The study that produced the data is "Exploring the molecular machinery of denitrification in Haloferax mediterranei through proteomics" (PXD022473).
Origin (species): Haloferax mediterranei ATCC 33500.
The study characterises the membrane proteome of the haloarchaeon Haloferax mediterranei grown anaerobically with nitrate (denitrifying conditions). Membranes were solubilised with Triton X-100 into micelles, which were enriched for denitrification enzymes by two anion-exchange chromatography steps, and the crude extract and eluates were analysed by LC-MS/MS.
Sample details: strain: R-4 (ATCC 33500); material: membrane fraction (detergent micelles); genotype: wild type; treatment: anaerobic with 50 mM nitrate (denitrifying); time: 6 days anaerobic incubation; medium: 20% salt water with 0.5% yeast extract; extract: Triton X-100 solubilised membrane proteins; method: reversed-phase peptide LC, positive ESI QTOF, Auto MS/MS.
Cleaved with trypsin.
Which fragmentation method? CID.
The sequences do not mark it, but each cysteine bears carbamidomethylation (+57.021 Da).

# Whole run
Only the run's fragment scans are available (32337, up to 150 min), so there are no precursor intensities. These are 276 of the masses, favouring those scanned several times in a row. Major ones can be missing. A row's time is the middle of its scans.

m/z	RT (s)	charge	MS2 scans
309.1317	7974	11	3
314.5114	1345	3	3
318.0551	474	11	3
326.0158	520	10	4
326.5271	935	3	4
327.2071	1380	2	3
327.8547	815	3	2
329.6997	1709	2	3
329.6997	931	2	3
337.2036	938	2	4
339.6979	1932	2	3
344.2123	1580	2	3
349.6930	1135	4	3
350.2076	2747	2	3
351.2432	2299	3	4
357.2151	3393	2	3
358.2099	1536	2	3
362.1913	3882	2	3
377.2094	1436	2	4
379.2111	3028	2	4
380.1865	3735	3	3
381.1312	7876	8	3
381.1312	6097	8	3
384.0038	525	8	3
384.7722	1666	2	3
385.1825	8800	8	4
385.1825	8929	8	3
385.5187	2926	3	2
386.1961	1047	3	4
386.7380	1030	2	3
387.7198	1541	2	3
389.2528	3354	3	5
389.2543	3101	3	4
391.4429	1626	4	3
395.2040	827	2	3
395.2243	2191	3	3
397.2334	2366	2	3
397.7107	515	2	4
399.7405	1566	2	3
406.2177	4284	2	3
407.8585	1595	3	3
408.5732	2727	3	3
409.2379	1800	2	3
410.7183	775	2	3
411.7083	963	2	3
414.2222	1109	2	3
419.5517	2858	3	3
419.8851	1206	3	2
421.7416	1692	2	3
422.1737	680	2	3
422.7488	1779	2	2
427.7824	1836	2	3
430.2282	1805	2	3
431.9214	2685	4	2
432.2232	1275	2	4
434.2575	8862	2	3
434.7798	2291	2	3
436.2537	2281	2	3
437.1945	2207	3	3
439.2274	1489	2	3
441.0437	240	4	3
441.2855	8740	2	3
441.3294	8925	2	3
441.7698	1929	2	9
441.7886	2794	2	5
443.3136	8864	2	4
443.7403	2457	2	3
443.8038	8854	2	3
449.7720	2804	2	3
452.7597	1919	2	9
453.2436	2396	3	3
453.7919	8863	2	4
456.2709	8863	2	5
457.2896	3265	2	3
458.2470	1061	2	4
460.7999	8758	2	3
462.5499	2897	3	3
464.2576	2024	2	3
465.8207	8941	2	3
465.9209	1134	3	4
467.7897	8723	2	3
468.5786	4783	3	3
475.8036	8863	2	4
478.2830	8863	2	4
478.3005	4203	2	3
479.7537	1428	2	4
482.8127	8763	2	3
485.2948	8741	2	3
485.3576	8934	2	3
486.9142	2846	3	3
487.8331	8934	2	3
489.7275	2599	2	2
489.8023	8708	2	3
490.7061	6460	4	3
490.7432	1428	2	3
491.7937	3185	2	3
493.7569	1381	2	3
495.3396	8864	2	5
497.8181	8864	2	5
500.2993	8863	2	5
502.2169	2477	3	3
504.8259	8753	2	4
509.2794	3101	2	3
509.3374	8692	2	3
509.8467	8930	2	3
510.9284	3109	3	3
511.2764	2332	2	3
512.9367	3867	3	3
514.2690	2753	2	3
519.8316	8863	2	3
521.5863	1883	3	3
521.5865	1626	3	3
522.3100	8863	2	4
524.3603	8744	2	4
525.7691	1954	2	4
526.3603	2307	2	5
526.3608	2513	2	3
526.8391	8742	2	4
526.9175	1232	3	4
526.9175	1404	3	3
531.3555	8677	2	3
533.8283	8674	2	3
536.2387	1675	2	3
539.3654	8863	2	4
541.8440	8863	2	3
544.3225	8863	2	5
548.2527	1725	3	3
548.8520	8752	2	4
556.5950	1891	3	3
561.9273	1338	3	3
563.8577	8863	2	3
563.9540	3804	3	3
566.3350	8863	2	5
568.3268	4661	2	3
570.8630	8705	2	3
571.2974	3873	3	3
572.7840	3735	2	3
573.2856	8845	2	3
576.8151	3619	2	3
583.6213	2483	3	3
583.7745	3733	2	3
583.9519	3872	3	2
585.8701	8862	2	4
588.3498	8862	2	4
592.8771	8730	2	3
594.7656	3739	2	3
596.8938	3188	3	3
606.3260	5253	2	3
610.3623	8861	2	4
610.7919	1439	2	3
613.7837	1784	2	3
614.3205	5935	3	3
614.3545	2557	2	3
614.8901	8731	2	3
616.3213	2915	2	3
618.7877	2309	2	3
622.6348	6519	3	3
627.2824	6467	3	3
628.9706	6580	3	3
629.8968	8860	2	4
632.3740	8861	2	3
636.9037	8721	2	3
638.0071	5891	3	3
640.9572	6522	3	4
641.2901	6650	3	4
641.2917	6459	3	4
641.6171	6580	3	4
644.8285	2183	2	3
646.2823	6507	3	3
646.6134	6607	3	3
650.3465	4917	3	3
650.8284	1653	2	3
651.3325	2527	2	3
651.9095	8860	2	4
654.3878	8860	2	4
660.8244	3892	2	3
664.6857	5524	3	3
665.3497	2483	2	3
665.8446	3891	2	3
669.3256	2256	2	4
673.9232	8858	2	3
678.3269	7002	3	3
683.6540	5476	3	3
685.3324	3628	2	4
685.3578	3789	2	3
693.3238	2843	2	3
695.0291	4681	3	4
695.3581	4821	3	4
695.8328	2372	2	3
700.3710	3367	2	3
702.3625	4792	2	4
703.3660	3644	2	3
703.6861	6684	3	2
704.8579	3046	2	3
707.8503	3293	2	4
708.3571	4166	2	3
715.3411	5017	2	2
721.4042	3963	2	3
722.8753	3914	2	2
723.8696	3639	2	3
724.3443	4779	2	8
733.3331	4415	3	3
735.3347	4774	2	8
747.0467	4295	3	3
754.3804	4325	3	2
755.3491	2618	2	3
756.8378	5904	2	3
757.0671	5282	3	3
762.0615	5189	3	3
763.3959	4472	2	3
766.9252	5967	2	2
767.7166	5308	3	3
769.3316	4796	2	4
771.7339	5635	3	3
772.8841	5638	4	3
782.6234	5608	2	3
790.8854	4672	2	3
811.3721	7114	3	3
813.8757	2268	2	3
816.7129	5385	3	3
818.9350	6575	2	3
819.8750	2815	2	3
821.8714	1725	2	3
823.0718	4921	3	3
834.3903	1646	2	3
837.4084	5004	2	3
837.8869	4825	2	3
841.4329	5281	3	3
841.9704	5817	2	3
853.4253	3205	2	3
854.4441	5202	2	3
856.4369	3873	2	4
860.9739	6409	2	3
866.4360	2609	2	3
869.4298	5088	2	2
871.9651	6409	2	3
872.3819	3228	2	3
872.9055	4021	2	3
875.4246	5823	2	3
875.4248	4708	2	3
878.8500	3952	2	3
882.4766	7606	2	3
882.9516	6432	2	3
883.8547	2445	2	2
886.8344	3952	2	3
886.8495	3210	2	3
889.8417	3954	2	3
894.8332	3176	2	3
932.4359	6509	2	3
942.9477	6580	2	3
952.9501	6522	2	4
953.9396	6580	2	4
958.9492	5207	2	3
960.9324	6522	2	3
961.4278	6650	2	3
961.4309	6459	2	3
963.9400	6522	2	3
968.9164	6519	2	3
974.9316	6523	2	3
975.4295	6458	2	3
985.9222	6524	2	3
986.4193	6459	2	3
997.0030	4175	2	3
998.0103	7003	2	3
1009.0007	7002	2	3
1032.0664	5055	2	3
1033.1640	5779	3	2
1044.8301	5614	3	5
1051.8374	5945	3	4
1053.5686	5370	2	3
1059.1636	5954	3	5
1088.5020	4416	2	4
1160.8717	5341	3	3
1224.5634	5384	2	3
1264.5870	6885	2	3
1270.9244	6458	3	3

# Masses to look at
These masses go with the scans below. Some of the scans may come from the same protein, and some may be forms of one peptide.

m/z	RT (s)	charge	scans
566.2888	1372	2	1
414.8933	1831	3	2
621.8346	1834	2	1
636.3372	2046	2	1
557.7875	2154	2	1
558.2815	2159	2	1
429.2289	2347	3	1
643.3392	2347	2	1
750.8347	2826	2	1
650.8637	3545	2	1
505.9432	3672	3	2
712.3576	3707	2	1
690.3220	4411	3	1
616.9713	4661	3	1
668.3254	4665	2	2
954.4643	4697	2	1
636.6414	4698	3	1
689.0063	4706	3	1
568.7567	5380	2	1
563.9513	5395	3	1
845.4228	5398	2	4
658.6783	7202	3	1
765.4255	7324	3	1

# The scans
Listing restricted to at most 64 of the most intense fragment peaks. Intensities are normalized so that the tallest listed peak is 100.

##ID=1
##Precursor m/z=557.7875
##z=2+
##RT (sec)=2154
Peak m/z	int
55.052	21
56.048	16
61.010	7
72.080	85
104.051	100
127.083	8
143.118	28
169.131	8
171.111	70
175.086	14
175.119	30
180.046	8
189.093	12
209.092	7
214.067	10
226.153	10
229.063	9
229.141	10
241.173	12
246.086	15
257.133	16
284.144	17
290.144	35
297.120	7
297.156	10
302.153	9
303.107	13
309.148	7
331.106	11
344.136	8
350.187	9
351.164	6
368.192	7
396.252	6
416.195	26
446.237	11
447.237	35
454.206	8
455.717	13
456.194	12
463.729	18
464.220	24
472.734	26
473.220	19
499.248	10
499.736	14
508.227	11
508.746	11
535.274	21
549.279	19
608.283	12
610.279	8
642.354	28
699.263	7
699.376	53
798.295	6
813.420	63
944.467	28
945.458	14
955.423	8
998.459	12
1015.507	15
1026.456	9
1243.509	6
Candidate peptides:
- VAMNGPVGVDR [almost certain]
Fragment ions: immonium V at 72.080 | immonium M at 104.051 | a2 at 143.118 | b2 at 171.111 | y1 at 175.119 | b3-H2O at 284.144 | y2 at 290.144 | b3 at 302.153 | y7++ at 350.187 | NGPV internal at 368.192 | b4 at 416.195 | y4 at 446.237 | b5-NH3 at 456.194 | y9-H2O++ at 463.729 | y9-NH3++ at 464.220 | y9++ at 472.734 | b5 at 473.220 | y10-H2O++ at 499.248 | y10-NH3++ at 499.736 | precursor-NH3++ at 549.279 | y6 at 642.354 | y7 at 699.376 | y8 at 813.420 | y9 at 944.467 | y10-NH3 at 998.459 | y10 at 1015.507

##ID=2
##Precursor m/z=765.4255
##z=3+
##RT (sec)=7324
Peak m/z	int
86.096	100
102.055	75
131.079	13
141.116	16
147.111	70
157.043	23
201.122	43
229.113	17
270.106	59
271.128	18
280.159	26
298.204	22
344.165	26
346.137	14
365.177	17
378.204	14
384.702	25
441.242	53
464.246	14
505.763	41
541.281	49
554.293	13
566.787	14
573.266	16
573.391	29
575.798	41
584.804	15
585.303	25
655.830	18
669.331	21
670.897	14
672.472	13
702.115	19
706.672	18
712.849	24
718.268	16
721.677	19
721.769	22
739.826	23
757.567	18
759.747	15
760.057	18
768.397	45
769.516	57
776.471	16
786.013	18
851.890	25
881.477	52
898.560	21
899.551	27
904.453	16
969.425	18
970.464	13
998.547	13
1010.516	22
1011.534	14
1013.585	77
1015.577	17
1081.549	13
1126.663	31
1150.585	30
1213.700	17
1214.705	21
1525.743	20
Candidate peptides:
- (carb)-SGRPLDVLEASLDEPVTVLLK [more likely than not]
Fragment ions: immonium L/I at 86.096 | immonium E at 102.055 | y1 at 147.111 | SL internal at 201.122 | b3 at 344.165 | b7++ at 384.702 | b8++ at 441.242 | b9++ at 505.763 | b10++ at 541.281 | b5 at 554.293 | y5 at 573.391 | b11-H2O++ at 575.798 | b11++ at 584.804 | b6 at 669.331 | y6 at 672.472 | precursor-NH3+++ at 759.747 | b7 at 768.397 | y7 at 769.516 | b8 at 881.477 | y8 at 898.560 | b9 at 1010.516 | y9 at 1013.585 | b10 at 1081.549 | y10 at 1126.663 | b11-H2O at 1150.585 | y11 at 1213.700 | y11 isotope at 1214.705 | b14 at 1525.743

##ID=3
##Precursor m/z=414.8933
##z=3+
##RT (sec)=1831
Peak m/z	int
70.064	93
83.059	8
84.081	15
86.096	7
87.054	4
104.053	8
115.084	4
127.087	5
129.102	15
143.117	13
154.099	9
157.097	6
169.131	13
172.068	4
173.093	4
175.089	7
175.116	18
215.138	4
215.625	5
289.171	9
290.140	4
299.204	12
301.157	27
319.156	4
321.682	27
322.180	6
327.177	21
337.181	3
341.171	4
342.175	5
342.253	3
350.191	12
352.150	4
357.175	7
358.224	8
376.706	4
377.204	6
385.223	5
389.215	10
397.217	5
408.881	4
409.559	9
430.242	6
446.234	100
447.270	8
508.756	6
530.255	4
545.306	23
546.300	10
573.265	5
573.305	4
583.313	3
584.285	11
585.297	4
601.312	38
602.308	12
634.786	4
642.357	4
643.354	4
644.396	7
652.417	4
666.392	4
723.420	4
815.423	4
Relative to scan 1, this peptide measures about 128.10 Da heavier. Shared peaks include scan 1's y1, y4, y6 and y7++. Shifted by that mass: that scan's b2 to 299.204 (b3 here), b3 to 430.242 (b4 here), b5 to 601.312 (b6 here).
Candidate peptides:
- KVAMNGPVGVDR [almost certain]
Fragment ions: immonium P at 70.064 | immonium K-NH3 at 84.081 | immonium N at 87.054 | immonium M at 104.053 | VG-CO internal at 129.102 | VG internal at 157.097 | y1 at 175.116 | b4++ at 215.625 | b3 at 299.204 | b6++ at 301.157 | y6++ at 321.682 | b7-NH3++ at 341.171 | y7++ at 350.191 | y3 at 389.215 | precursor-H2O+++ at 408.881 | b4 at 430.242 | y4 at 446.234 | y5 at 545.306 | b6-H2O at 583.313 | b6-NH3 at 584.285 | b6 at 601.312 | y6 at 642.357

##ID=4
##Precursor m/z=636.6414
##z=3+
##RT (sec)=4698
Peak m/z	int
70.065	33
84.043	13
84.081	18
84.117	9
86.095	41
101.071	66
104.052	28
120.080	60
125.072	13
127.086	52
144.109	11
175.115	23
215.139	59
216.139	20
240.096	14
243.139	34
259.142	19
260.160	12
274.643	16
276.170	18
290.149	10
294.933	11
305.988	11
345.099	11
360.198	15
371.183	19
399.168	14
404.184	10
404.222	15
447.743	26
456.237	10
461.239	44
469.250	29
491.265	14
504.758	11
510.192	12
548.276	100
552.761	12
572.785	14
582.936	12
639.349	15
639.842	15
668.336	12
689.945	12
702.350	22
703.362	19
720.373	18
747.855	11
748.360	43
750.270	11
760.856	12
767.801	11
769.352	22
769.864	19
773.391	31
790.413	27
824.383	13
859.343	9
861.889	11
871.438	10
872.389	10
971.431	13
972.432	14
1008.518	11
Candidate peptides:
- IEQPDWMAFAK(carb)SGQTR [highly likely]
Fragment ions: immonium P at 70.065 | immonium E-H2O at 84.043 | immonium L/I at 86.095 | immonium Q at 101.071 | immonium M at 104.052 | immonium F at 120.080 | a2 at 215.139 | y2-NH3 at 259.142 | y5++ at 274.643 | y2 at 276.170 | AFA internal at 290.149 | y6++ at 360.198 | PDW internal at 399.168 | y3 at 404.222 | y4 at 461.239 | y8++ at 469.250 | y9++ at 504.758 | y5 at 548.276 | y6-NH3 at 702.350 | y13-NH3++ at 760.856 | b6 at 769.352 | y7-NH3 at 773.391 | y7 at 790.413 | y14-H2O++ at 824.383 | b8 at 971.431 | b8 isotope at 972.432 | y9 at 1008.518

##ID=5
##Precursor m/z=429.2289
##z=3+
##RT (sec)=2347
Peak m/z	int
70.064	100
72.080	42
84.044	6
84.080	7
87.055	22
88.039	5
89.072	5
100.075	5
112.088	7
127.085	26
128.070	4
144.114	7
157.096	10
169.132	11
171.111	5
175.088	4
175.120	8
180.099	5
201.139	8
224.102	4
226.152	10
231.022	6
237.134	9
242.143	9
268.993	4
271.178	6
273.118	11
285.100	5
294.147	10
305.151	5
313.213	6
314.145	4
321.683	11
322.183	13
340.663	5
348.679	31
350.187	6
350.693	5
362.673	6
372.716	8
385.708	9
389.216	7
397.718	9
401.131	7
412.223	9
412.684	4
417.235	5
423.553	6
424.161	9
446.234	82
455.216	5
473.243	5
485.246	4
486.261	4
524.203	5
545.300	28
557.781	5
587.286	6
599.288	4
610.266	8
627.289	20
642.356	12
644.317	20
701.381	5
Relative to scan 3, this peptide measures about 43.01 Da heavier. Recurring here: that scan's y1, y3, y4, y5, y6, y6++ and y7++. Moved by the same mass, divided by the ion's charge: scan 3's b4++ to 237.134, b6 to 644.317.
Candidate peptides:
- K(carb)VAMNGPVGVDR [highly likely]
Fragment ions: immonium P at 70.064 | immonium V at 72.080 | immonium N at 87.055 | immonium D at 88.039 | immonium R-NH3 at 112.088 | b2-H2O++ at 127.085 | a1 at 144.114 | VG internal at 157.096 | VA internal at 171.111 | y1 at 175.120 | b4++ at 237.134 | b2 at 271.178 | y2-NH3 at 273.118 | b5++ at 294.147 | b6-NH3++ at 314.145 | y6++ at 321.683 | y7++ at 350.187 | b7-NH3++ at 362.673 | y3 at 389.216 | precursor-NH3+++ at 423.553 | y4 at 446.234 | y5 at 545.300 | y11++ at 557.781 | b5 at 587.286 | b6-NH3 at 627.289 | y6 at 642.356 | b6 at 644.317

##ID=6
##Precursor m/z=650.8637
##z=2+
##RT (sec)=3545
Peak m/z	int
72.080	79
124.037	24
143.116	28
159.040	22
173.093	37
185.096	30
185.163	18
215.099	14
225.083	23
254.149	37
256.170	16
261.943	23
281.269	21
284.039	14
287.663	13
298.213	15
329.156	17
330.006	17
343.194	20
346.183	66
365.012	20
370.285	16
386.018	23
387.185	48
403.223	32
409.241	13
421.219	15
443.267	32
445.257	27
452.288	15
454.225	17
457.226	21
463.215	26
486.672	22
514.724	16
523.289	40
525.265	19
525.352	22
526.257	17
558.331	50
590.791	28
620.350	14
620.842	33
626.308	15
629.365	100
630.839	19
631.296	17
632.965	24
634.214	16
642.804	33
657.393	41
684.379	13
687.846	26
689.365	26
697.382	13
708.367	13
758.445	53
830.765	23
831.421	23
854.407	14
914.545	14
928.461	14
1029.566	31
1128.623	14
Candidate peptides:
- ATVDGVTVLVGNR [almost certain]
Fragment ions: immonium V at 72.080 | b2 at 173.093 | b3-H2O at 254.149 | y3-NH3 at 329.156 | y3 at 346.183 | b4 at 387.185 | y4 at 445.257 | b6-H2O at 525.265 | y5 at 558.331 | b7-H2O at 626.308 | y6 at 657.393 | y7 at 758.445 | y9 at 914.545 | y10 at 1029.566 | y11 at 1128.623

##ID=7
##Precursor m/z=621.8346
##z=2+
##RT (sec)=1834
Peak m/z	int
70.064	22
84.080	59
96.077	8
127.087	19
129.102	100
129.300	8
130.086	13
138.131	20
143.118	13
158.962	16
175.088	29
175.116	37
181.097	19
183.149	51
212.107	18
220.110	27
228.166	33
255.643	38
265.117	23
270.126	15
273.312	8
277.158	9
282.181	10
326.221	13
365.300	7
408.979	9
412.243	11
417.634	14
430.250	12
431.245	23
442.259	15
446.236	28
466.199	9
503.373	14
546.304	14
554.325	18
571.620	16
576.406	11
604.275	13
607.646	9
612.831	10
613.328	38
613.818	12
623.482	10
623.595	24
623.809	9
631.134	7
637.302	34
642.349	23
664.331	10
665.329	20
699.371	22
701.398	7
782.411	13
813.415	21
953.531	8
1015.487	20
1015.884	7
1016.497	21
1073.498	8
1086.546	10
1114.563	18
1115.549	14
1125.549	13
Same neutral mass as scan 3, in a different charge state and at about the same time. The peaks in common include scan 3's b4, y1, y4 and y6.
Candidate peptides:
- KVAMNGPVGVDR [almost certain]
Fragment ions: immonium P at 70.064 | immonium K-NH3 at 84.080 | y1 at 175.116 | b2 at 228.166 | b3-NH3 at 282.181 | b4-H2O at 412.243 | b4 at 430.250 | y4 at 446.236 | precursor-H2O++ at 612.831 | precursor-NH3++ at 613.328 | y6 at 642.349 | y7 at 699.371 | y8 at 813.415 | b10 at 953.531 | y10 at 1015.487 | y10 isotope at 1016.497 | y11 at 1114.563

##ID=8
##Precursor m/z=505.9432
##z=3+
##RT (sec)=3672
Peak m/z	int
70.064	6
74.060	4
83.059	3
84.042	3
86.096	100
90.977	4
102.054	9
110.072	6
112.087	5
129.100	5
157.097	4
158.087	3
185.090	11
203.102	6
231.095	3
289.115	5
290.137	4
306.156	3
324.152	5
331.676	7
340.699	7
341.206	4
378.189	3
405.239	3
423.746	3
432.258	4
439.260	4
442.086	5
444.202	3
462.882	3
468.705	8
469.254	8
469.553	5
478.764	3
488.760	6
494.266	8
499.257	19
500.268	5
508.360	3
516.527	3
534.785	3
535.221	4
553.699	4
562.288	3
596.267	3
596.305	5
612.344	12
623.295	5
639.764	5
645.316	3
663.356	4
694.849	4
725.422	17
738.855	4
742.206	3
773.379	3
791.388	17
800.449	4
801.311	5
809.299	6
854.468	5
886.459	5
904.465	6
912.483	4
Candidate peptides:
- RLDNLLETESLGR [highly likely]
Fragment ions: immonium T at 74.060 | immonium L/I at 86.096 | immonium E at 102.054 | immonium R-NH3 at 112.087 | ET-CO internal at 203.102 | ET internal at 231.095 | y6++ at 331.676 | y4 at 432.258 | b8-H2O++ at 469.254 | b4 at 499.257 | precursor-NH3+++ at 500.268 | b5 at 612.344 | y6-NH3 at 645.316 | b6 at 725.422 | y7-H2O at 773.379 | y7 at 791.388 | b7 at 854.468 | y8-H2O at 886.459 | y8 at 904.465

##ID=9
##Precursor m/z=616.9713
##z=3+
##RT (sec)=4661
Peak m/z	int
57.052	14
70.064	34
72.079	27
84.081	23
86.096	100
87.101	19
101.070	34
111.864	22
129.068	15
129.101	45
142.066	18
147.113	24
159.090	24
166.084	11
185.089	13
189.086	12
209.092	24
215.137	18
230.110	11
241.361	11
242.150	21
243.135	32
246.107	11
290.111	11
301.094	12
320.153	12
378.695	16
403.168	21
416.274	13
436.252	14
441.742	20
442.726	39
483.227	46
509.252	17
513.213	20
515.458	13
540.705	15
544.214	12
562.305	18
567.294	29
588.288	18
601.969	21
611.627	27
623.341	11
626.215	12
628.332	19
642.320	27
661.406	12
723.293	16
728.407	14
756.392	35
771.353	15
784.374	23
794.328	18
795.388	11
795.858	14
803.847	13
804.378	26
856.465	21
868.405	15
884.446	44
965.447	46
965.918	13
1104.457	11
Candidate peptides:
- LEDRIEQPDWMAFAK [almost certain]
Fragment ions: immonium P at 70.064 | immonium K-NH3 at 84.081 | immonium L/I at 86.096 | immonium L/I isotope at 87.101 | immonium Q at 101.070 | y1-H2O at 129.101 | y1 at 147.113 | immonium W at 159.090 | a2 at 215.137 | b2 at 243.135 | b6++ at 378.695 | y4 at 436.252 | b7++ at 442.726 | y8++ at 483.227 | y5 at 567.294 | b6 at 756.392 | y13-NH3++ at 795.388 | y7 at 868.405 | b7 at 884.446 | y8 at 965.447

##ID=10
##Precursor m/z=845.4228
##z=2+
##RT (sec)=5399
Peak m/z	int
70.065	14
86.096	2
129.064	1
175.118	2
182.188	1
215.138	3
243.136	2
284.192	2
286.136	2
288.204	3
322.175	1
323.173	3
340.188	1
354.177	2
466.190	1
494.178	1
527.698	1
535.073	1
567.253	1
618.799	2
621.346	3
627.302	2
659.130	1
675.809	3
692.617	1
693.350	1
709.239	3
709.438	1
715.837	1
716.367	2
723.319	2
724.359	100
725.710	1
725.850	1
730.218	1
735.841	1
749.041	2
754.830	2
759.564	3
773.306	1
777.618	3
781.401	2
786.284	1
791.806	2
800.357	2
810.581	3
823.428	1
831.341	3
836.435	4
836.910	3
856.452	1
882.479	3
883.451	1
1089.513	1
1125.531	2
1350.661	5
Candidate peptides:
- ELPPQQDNFWFIR [almost certain]
Fragment ions: immonium P at 70.065 | immonium L/I at 86.096 | y1 at 175.118 | a2 at 215.138 | b2 at 243.136 | y2 at 288.204 | b3-H2O at 322.175 | PPQ internal at 323.173 | b3 at 340.188 | PQQ internal at 354.177 | y9-NH3++ at 618.799 | y4 at 621.346 | y9++ at 627.302 | b6 at 693.350 | y11-NH3++ at 715.837 | y11++ at 724.359 | precursor-NH3++ at 836.910 | y6 at 882.479 | y8 at 1125.531 | y10 at 1350.661

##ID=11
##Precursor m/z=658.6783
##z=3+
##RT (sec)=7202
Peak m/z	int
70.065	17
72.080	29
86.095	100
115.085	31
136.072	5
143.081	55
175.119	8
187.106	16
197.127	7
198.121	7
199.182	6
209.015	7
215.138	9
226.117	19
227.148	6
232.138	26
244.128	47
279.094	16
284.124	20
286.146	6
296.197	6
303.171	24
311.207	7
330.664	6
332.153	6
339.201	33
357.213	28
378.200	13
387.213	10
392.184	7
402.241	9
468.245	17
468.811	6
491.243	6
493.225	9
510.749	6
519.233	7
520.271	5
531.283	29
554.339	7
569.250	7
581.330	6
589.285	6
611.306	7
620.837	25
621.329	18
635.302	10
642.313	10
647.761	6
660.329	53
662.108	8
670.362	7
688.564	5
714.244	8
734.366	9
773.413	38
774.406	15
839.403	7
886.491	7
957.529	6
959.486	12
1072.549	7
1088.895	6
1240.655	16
Candidate peptides:
- (carb)-VTIYDVPADALIEEVAGR [highly likely]
Fragment ions: immonium P at 70.065 | immonium V at 72.080 | immonium L/I at 86.095 | a1 at 115.085 | b1 at 143.081 | y1 at 175.119 | VP internal at 197.127 | TI internal at 215.138 | b2-H2O at 226.117 | y2 at 232.138 | b2 at 244.128 | YD internal at 279.094 | PAD internal at 284.124 | y3-NH3 at 286.146 | y6++ at 330.664 | b3-H2O at 339.201 | b3 at 357.213 | y7-H2O++ at 378.200 | y7++ at 387.213 | y4 at 402.241 | PADAL internal at 468.245 | TIYD internal at 493.225 | b4 at 520.271 | y5 at 531.283 | PADALI internal at 581.330 | y12++ at 620.837 | b5 at 635.302 | y6-H2O at 642.313 | y6 at 660.329 | y13++ at 670.362 | b6 at 734.366 | y7 at 773.413 | y8 at 886.491 | y9 at 957.529 | y10 at 1072.549 | y12 at 1240.655

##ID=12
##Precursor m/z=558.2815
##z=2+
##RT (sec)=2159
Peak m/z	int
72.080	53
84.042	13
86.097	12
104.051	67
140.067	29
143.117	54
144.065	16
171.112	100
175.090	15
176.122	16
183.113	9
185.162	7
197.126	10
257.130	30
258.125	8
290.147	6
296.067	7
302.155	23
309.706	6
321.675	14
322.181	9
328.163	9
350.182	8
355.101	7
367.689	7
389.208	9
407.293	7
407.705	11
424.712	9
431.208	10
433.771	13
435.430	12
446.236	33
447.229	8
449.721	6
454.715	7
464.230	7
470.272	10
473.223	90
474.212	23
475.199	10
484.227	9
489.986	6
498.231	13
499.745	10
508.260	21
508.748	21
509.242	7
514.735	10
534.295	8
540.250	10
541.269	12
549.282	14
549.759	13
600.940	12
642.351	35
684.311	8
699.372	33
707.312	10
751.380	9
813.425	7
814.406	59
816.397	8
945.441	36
Compared with scan 1, this peptide measures about 0.99 Da heavier. Shared peaks include scan 1's b2, b3, y2, y4, y6 and y7. Moved by the same mass, divided by the ion's charge: that scan's y8 to 814.406, y9 to 945.441, y9++ to 473.223.
Candidate peptides:
- VAMN(deam)GPVGVDR [almost certain]
Fragment ions: immonium V at 72.080 | immonium M at 104.051 | a2 at 143.117 | b2 at 171.112 | PV internal at 197.126 | y2 at 290.147 | b3 at 302.155 | y3 at 389.208 | y8++ at 407.705 | y4 at 446.236 | y9-H2O++ at 464.230 | y9++ at 473.223 | y10-H2O++ at 499.745 | y10++ at 508.748 | precursor-H2O++ at 549.282 | precursor-NH3++ at 549.759 | y6 at 642.351 | y7 at 699.372 | y8 at 814.406 | y9 at 945.441

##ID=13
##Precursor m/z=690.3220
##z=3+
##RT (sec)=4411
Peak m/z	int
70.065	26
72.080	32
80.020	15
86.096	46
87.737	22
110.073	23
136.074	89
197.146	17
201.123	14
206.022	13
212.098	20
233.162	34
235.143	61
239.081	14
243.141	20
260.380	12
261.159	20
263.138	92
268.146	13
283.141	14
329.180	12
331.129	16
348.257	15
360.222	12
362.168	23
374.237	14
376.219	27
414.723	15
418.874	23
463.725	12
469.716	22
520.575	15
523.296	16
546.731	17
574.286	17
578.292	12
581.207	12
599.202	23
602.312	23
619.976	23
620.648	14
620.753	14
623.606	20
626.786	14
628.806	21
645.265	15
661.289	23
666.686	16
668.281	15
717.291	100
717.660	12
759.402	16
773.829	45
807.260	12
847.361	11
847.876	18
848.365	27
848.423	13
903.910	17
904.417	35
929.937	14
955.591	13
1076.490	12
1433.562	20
Candidate peptides:
- VYLFIPNAGHDEEMYDR [highly likely]
Fragment ions: immonium P at 70.065 | immonium V at 72.080 | immonium L/I at 86.096 | immonium H at 110.073 | immonium Y at 136.074 | LF-CO internal at 233.162 | a2 at 235.143 | LF internal at 261.159 | b2 at 263.138 | PNA internal at 283.141 | b3 at 376.219 | b4 at 523.296 | y12++ at 717.291 | y13++ at 773.829 | y14++ at 847.361 | y15++ at 903.910 | y15++ isotope at 904.417 | y12 at 1433.562

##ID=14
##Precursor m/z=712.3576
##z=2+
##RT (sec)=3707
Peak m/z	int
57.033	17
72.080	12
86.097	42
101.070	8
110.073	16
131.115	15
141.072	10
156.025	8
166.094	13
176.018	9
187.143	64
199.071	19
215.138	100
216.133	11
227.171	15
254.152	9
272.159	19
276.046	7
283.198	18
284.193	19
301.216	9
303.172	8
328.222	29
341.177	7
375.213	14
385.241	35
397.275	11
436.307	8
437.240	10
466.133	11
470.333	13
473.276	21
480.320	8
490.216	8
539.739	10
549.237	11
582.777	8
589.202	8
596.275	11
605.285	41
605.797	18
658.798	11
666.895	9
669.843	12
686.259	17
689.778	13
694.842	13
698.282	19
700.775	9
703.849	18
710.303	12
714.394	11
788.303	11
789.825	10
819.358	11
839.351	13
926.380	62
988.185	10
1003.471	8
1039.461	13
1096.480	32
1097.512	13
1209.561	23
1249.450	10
Candidate peptides:
- TLLGLSEGYDEAR [almost certain]
Fragment ions: immonium L/I at 86.097 | a2 at 187.143 | b2 at 215.138 | LLG internal at 284.193 | b3 at 328.222 | b4 at 385.241 | LLGL internal at 397.275 | b5-H2O at 480.320 | y4 at 490.216 | y10-H2O++ at 539.739 | y11-H2O++ at 596.275 | y11++ at 605.285 | y6 at 710.303 | b7 at 714.394 | y7 at 839.351 | y8 at 926.380 | y9 at 1039.461 | y10 at 1096.480 | y11 at 1209.561

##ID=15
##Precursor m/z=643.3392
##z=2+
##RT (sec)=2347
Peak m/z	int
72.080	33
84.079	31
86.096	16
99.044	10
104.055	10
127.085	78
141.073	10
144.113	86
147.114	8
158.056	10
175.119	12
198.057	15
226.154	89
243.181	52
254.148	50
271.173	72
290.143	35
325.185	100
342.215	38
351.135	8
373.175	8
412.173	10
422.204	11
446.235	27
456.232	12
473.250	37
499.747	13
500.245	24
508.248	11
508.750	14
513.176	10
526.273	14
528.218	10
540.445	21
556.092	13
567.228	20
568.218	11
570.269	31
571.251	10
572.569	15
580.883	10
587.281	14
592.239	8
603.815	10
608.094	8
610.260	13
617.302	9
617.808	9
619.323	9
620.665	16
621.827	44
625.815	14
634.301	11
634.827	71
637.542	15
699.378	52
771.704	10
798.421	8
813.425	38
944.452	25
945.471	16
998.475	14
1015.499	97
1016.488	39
The same neutral mass as scan 5, in a different charge state and at about the same time. Recurring here: that scan's b2, y1 and y4.
Candidate peptides:
- K(carb)VAMNGPVGVDR [highly likely]
Fragment ions: immonium V at 72.080 | immonium M at 104.055 | a1 at 144.113 | y1 at 175.119 | a2 at 243.181 | b2-NH3 at 254.148 | b2 at 271.173 | y2 at 290.143 | b3-NH3 at 325.185 | b3 at 342.215 | y4 at 446.235 | b4-NH3 at 456.232 | b4 at 473.250 | y10-NH3++ at 499.747 | y10++ at 508.248 | y10++ isotope at 508.750 | b5-NH3 at 570.269 | precursor-NH3++ at 634.827 | y7 at 699.378 | y8 at 813.425 | y9 at 944.452 | y10-NH3 at 998.475 | y10 at 1015.499

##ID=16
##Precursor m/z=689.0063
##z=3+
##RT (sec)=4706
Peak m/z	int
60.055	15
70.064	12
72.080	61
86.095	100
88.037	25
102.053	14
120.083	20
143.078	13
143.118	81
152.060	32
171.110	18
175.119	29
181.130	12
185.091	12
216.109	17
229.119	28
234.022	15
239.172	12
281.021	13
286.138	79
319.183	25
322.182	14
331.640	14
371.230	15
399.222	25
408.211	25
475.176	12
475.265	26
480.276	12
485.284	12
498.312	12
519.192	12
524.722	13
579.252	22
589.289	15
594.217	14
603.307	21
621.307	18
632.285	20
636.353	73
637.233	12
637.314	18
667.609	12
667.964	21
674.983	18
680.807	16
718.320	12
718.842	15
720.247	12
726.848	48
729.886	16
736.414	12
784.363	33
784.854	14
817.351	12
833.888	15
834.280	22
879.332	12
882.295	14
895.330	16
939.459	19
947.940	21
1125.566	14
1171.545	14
Candidate peptides:
- GIDLVDPDDFENVPGHGIR [highly likely]
Fragment ions: immonium P at 70.064 | immonium V at 72.080 | immonium L/I at 86.095 | immonium D at 88.037 | immonium E at 102.053 | immonium F at 120.083 | a2 at 143.118 | b2 at 171.110 | y1 at 175.119 | ID internal at 229.119 | b3 at 286.138 | a4 at 371.230 | b4 at 399.222 | PDDF internal at 475.176 | b5-H2O at 480.276 | y6 at 636.353 | y13-NH3++ at 718.320 | y13++ at 726.848 | y14++ at 784.363 | y15++ at 833.888 | y17++ at 947.940 | y10 at 1125.566

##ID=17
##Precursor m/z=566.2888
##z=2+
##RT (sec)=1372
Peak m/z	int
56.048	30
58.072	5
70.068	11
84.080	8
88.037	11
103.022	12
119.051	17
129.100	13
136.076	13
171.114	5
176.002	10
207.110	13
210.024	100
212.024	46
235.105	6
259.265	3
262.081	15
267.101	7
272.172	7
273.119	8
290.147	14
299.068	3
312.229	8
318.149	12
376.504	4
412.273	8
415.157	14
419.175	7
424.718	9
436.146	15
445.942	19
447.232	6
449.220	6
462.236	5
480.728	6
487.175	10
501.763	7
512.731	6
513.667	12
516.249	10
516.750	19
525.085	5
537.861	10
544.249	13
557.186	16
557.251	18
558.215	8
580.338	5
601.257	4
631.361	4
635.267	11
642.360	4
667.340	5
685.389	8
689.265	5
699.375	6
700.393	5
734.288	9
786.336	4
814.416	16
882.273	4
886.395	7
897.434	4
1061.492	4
Candidate peptides:
- VAM(ox)NGPVGVDR picked at isotope +1 [more likely than not]
- VAM(ox)N(deam)GPVGVDR [less likely]
A deamidated peptide is hard to tell from a heavier isotope of the unmodified one.
Fragment ions for the leading candidate: immonium P at 70.068 | b2 at 171.114 | y2-NH3 at 273.119 | y2 at 290.147 | b3 at 318.149 | y9++ at 480.728 | y10++ at 516.249 | y10++ isotope at 516.750 | y6 at 642.360 | y7 at 699.375

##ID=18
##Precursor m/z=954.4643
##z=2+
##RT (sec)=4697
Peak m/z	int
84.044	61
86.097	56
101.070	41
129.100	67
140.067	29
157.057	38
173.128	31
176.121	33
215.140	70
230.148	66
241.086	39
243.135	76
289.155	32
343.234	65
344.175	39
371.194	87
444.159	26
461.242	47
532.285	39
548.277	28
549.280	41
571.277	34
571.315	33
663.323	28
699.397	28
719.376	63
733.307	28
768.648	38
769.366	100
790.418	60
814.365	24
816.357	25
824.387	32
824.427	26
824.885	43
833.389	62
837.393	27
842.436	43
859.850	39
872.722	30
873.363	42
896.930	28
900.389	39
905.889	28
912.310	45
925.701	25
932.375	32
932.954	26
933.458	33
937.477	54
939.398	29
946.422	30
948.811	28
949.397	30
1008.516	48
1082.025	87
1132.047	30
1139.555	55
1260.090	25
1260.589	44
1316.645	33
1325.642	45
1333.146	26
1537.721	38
Same neutral mass as scan 4, at another charge and at about the same time. The peaks in common include that scan's b6, y4, y5, y7 and y9.
Candidate peptides:
- IEQPDWMAFAK(carb)SGQTR [highly likely]
Fragment ions: immonium E-H2O at 84.044 | immonium L/I at 86.097 | immonium Q at 101.070 | a2 at 215.140 | b2 at 243.135 | b3 at 371.194 | y4 at 461.242 | y5 at 548.277 | y11++ at 663.323 | y6 at 719.376 | b6 at 769.366 | y7 at 790.418 | y14-H2O++ at 824.387 | y14-NH3++ at 824.885 | y14++ at 833.389 | b7 at 900.389 | y8 at 937.477 | y9 at 1008.516 | y10 at 1139.555 | y11 at 1325.642 | y13 at 1537.721

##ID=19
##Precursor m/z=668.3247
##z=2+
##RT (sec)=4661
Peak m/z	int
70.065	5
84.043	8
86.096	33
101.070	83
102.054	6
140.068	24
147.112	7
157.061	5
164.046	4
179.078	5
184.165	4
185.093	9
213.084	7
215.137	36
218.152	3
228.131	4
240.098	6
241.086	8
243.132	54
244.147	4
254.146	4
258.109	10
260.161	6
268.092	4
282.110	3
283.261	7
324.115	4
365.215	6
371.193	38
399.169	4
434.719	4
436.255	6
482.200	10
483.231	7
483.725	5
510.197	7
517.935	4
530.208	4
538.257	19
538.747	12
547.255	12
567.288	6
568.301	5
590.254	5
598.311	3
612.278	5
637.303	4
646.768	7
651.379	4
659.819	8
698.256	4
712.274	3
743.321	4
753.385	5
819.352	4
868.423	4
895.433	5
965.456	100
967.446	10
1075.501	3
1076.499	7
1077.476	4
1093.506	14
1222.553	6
Against scan 9, the neutral mass is about 513.26 Da lighter. Recurring here: scan 9's b2, y1, y4, y5, y8 and y8++. Shifted by that mass: that scan's b7 to 371.193 (b3 here).
Candidate peptides:
- IEQPDWMAFAK [almost certain]
Fragment ions: immonium P at 70.065 | immonium E-H2O at 84.043 | immonium L/I at 86.096 | immonium Q at 101.070 | immonium E at 102.054 | y1 at 147.112 | a2 at 215.137 | y2 at 218.152 | EQ-H2O internal at 240.098 | b2 at 243.132 | EQ internal at 258.109 | y3 at 365.215 | b3 at 371.193 | y4 at 436.255 | y8++ at 483.231 | PDWM internal at 530.208 | y9-H2O++ at 538.257 | y9-NH3++ at 538.747 | y9++ at 547.255 | y5 at 567.288 | precursor-NH3++ at 659.819 | y6 at 753.385 | y8 at 965.456 | y9-H2O at 1075.501 | y9-NH3 at 1076.499 | y9 at 1093.506 | y10 at 1222.553

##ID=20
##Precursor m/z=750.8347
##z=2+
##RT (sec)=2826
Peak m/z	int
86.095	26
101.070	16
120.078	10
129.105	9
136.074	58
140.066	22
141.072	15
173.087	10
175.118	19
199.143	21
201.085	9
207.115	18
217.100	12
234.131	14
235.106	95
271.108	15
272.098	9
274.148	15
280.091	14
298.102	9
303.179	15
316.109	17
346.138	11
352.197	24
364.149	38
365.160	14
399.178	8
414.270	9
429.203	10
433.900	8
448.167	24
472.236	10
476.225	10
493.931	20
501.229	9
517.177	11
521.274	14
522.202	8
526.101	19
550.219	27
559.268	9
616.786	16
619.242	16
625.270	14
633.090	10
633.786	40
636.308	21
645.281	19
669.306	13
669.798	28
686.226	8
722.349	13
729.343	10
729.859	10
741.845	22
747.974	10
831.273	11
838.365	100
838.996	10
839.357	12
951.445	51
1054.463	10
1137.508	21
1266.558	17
Candidate peptides:
- YAEGELSDDAFQR [almost certain]
Fragment ions: immonium L/I at 86.095 | immonium Q at 101.070 | immonium F at 120.078 | immonium Y at 136.074 | y1 at 175.118 | AE internal at 201.085 | a2 at 207.115 | b2-H2O at 217.100 | b2 at 235.106 | y2 at 303.179 | b3-H2O at 346.138 | b3 at 364.149 | y8++ at 476.225 | y4 at 521.274 | b5 at 550.219 | y11-NH3++ at 625.270 | y11++ at 633.786 | y5 at 636.308 | b6-H2O at 645.281 | y12++ at 669.306 | y7 at 838.365 | y8 at 951.445 | y10 at 1137.508 | y11 at 1266.558

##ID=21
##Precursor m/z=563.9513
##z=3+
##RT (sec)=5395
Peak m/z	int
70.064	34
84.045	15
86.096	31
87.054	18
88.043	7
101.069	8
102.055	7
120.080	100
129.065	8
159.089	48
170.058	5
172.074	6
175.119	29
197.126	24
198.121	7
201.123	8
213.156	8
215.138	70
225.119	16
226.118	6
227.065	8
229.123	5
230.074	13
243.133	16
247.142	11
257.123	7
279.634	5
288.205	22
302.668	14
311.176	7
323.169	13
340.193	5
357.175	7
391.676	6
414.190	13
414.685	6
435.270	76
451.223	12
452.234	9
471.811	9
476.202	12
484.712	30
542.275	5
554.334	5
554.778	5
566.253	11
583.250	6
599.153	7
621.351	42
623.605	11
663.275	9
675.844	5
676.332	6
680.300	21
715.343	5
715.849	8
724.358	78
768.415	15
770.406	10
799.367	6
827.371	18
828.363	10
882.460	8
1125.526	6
Same neutral mass as scan 10, at another charge and at about the same time. The peaks in common include scan 10's b2, b3, y1, y2, y4, y6, y8 and y11++.
Candidate peptides:
- ELPPQQDNFWFIR [almost certain]
Fragment ions: immonium P at 70.064 | immonium E-H2O at 84.045 | immonium L/I at 86.096 | immonium N at 87.054 | immonium Q at 101.069 | a1 at 102.055 | immonium F at 120.080 | immonium W at 159.089 | y1 at 175.119 | a2 at 215.138 | PQ internal at 226.118 | b2 at 243.133 | QQ internal at 257.123 | y2 at 288.205 | y4-NH3++ at 302.668 | y4++ at 311.176 | PPQ internal at 323.169 | b3 at 340.193 | y3 at 435.270 | PPQQD internal at 566.253 | PQQDN internal at 583.250 | y4 at 621.351 | y10++ at 675.844 | b6-NH3 at 676.332 | PPQQDN internal at 680.300 | y11-H2O++ at 715.343 | y11-NH3++ at 715.849 | y11++ at 724.358 | y5 at 768.415 | y6 at 882.460 | y8 at 1125.526

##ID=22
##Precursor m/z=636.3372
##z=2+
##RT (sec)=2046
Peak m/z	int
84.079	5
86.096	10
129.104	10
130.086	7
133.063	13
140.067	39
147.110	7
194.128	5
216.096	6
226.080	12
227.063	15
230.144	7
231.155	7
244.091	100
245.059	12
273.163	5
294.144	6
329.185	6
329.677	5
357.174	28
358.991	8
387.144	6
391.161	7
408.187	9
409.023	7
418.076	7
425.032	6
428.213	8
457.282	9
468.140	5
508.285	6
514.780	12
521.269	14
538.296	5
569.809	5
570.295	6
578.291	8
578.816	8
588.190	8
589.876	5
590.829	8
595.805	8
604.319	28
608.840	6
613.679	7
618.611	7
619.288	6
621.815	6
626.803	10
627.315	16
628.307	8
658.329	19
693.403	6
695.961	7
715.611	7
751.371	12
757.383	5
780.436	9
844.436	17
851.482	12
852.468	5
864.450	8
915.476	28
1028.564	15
Candidate peptides: unidentified

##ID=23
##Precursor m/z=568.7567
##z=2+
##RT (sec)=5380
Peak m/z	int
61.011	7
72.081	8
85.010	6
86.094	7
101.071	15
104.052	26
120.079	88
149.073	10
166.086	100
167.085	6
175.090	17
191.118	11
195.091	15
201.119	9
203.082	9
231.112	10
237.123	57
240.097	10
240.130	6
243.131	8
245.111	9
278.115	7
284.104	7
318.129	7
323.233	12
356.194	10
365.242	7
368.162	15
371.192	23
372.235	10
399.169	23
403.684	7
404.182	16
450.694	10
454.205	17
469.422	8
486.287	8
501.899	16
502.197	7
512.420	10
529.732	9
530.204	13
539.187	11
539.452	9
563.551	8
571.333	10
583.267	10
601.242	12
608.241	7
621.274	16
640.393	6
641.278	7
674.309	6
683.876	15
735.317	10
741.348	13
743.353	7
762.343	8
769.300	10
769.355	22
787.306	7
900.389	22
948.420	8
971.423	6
Compared with scan 19, this peptide measures about 199.14 Da lighter. Shared peaks include scan 19's b2 and b3. Moved by the same mass: that scan's y4 to 237.123 (y2 here), y5 to 368.162 (y3 here).
Candidate peptides:
- IEQPDWMAF [almost certain]
Fragment ions: immonium L/I at 86.094 | immonium Q at 101.071 | immonium M at 104.052 | immonium F at 120.079 | y1 at 166.086 | y2 at 237.123 | b2 at 243.131 | y3 at 368.162 | b3 at 371.192 | PDWM internal at 530.204 | b5 at 583.267 | PDWMA internal at 601.242 | b6 at 769.355 | b7 at 900.389 | b8 at 971.423

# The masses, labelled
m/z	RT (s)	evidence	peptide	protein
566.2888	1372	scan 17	VAM(ox)NGPVGVDR picked at isotope +1 (uncertain)	rps19R, if the peptide is right
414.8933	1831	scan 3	KVAMNGPVGVDR	rps19R
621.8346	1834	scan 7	KVAMNGPVGVDR	rps19R
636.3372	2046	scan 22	unassigned	-
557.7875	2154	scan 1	VAMNGPVGVDR	rps19R
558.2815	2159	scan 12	VAMN(deam)GPVGVDR	rps19R
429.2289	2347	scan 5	K(carb)VAMNGPVGVDR	rps19R
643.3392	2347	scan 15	K(carb)VAMNGPVGVDR	rps19R
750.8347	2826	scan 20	YAEGELSDDAFQR	SHOCT domain-containing protein (A0A059TUV4)
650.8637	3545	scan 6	ATVDGVTVLVGNR	copA3
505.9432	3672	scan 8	RLDNLLETESLGR	SHOCT domain-containing protein (A0A059TUV4)
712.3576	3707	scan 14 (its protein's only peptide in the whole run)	TLLGLSEGYDEAR	Uncharacterized protein (M0J4S3) (rests on one peptide)
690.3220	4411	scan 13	VYLFIPNAGHDEEMYDR	gcvT
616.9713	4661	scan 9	LEDRIEQPDWMAFAK	rps19R
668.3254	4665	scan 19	IEQPDWMAFAK	rps19R
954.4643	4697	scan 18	IEQPDWMAFAK(carb)SGQTR	rps19R
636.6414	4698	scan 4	IEQPDWMAFAK(carb)SGQTR	rps19R
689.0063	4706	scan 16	GIDLVDPDDFENVPGHGIR	copA3
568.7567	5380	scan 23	IEQPDWMAF	rps19R
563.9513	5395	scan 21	ELPPQQDNFWFIR	rps19R
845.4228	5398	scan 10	ELPPQQDNFWFIR	rps19R
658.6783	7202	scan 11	(carb)-VTIYDVPADALIEEVAGR	rps19R
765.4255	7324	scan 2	(carb)-SGRPLDVLEASLDEPVTVLLK (uncertain)	lsm1, if the peptide is right

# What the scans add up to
- Scans 1, 3, 4, 5, 7, 9, 10, 11, 12, 15, 18, 19, 21 and 23: 8 peptides of Small ribosomal subunit protein eS19 (rps19R, I3R5X7). These scans cover residues 2-52 and 59-70 of its 151 residues. Scan 17 may belong here too.
- Scans 6 and 16: 2 peptides of ATPase P (copA3, I3R5L5). These scans cover residues 598-629 of its 863 residues.
- Scans 8 and 20: 2 peptides of SHOCT domain-containing protein (BM92_07935, A0A059TUV4). These scans cover residues 102-127 of its 137 residues.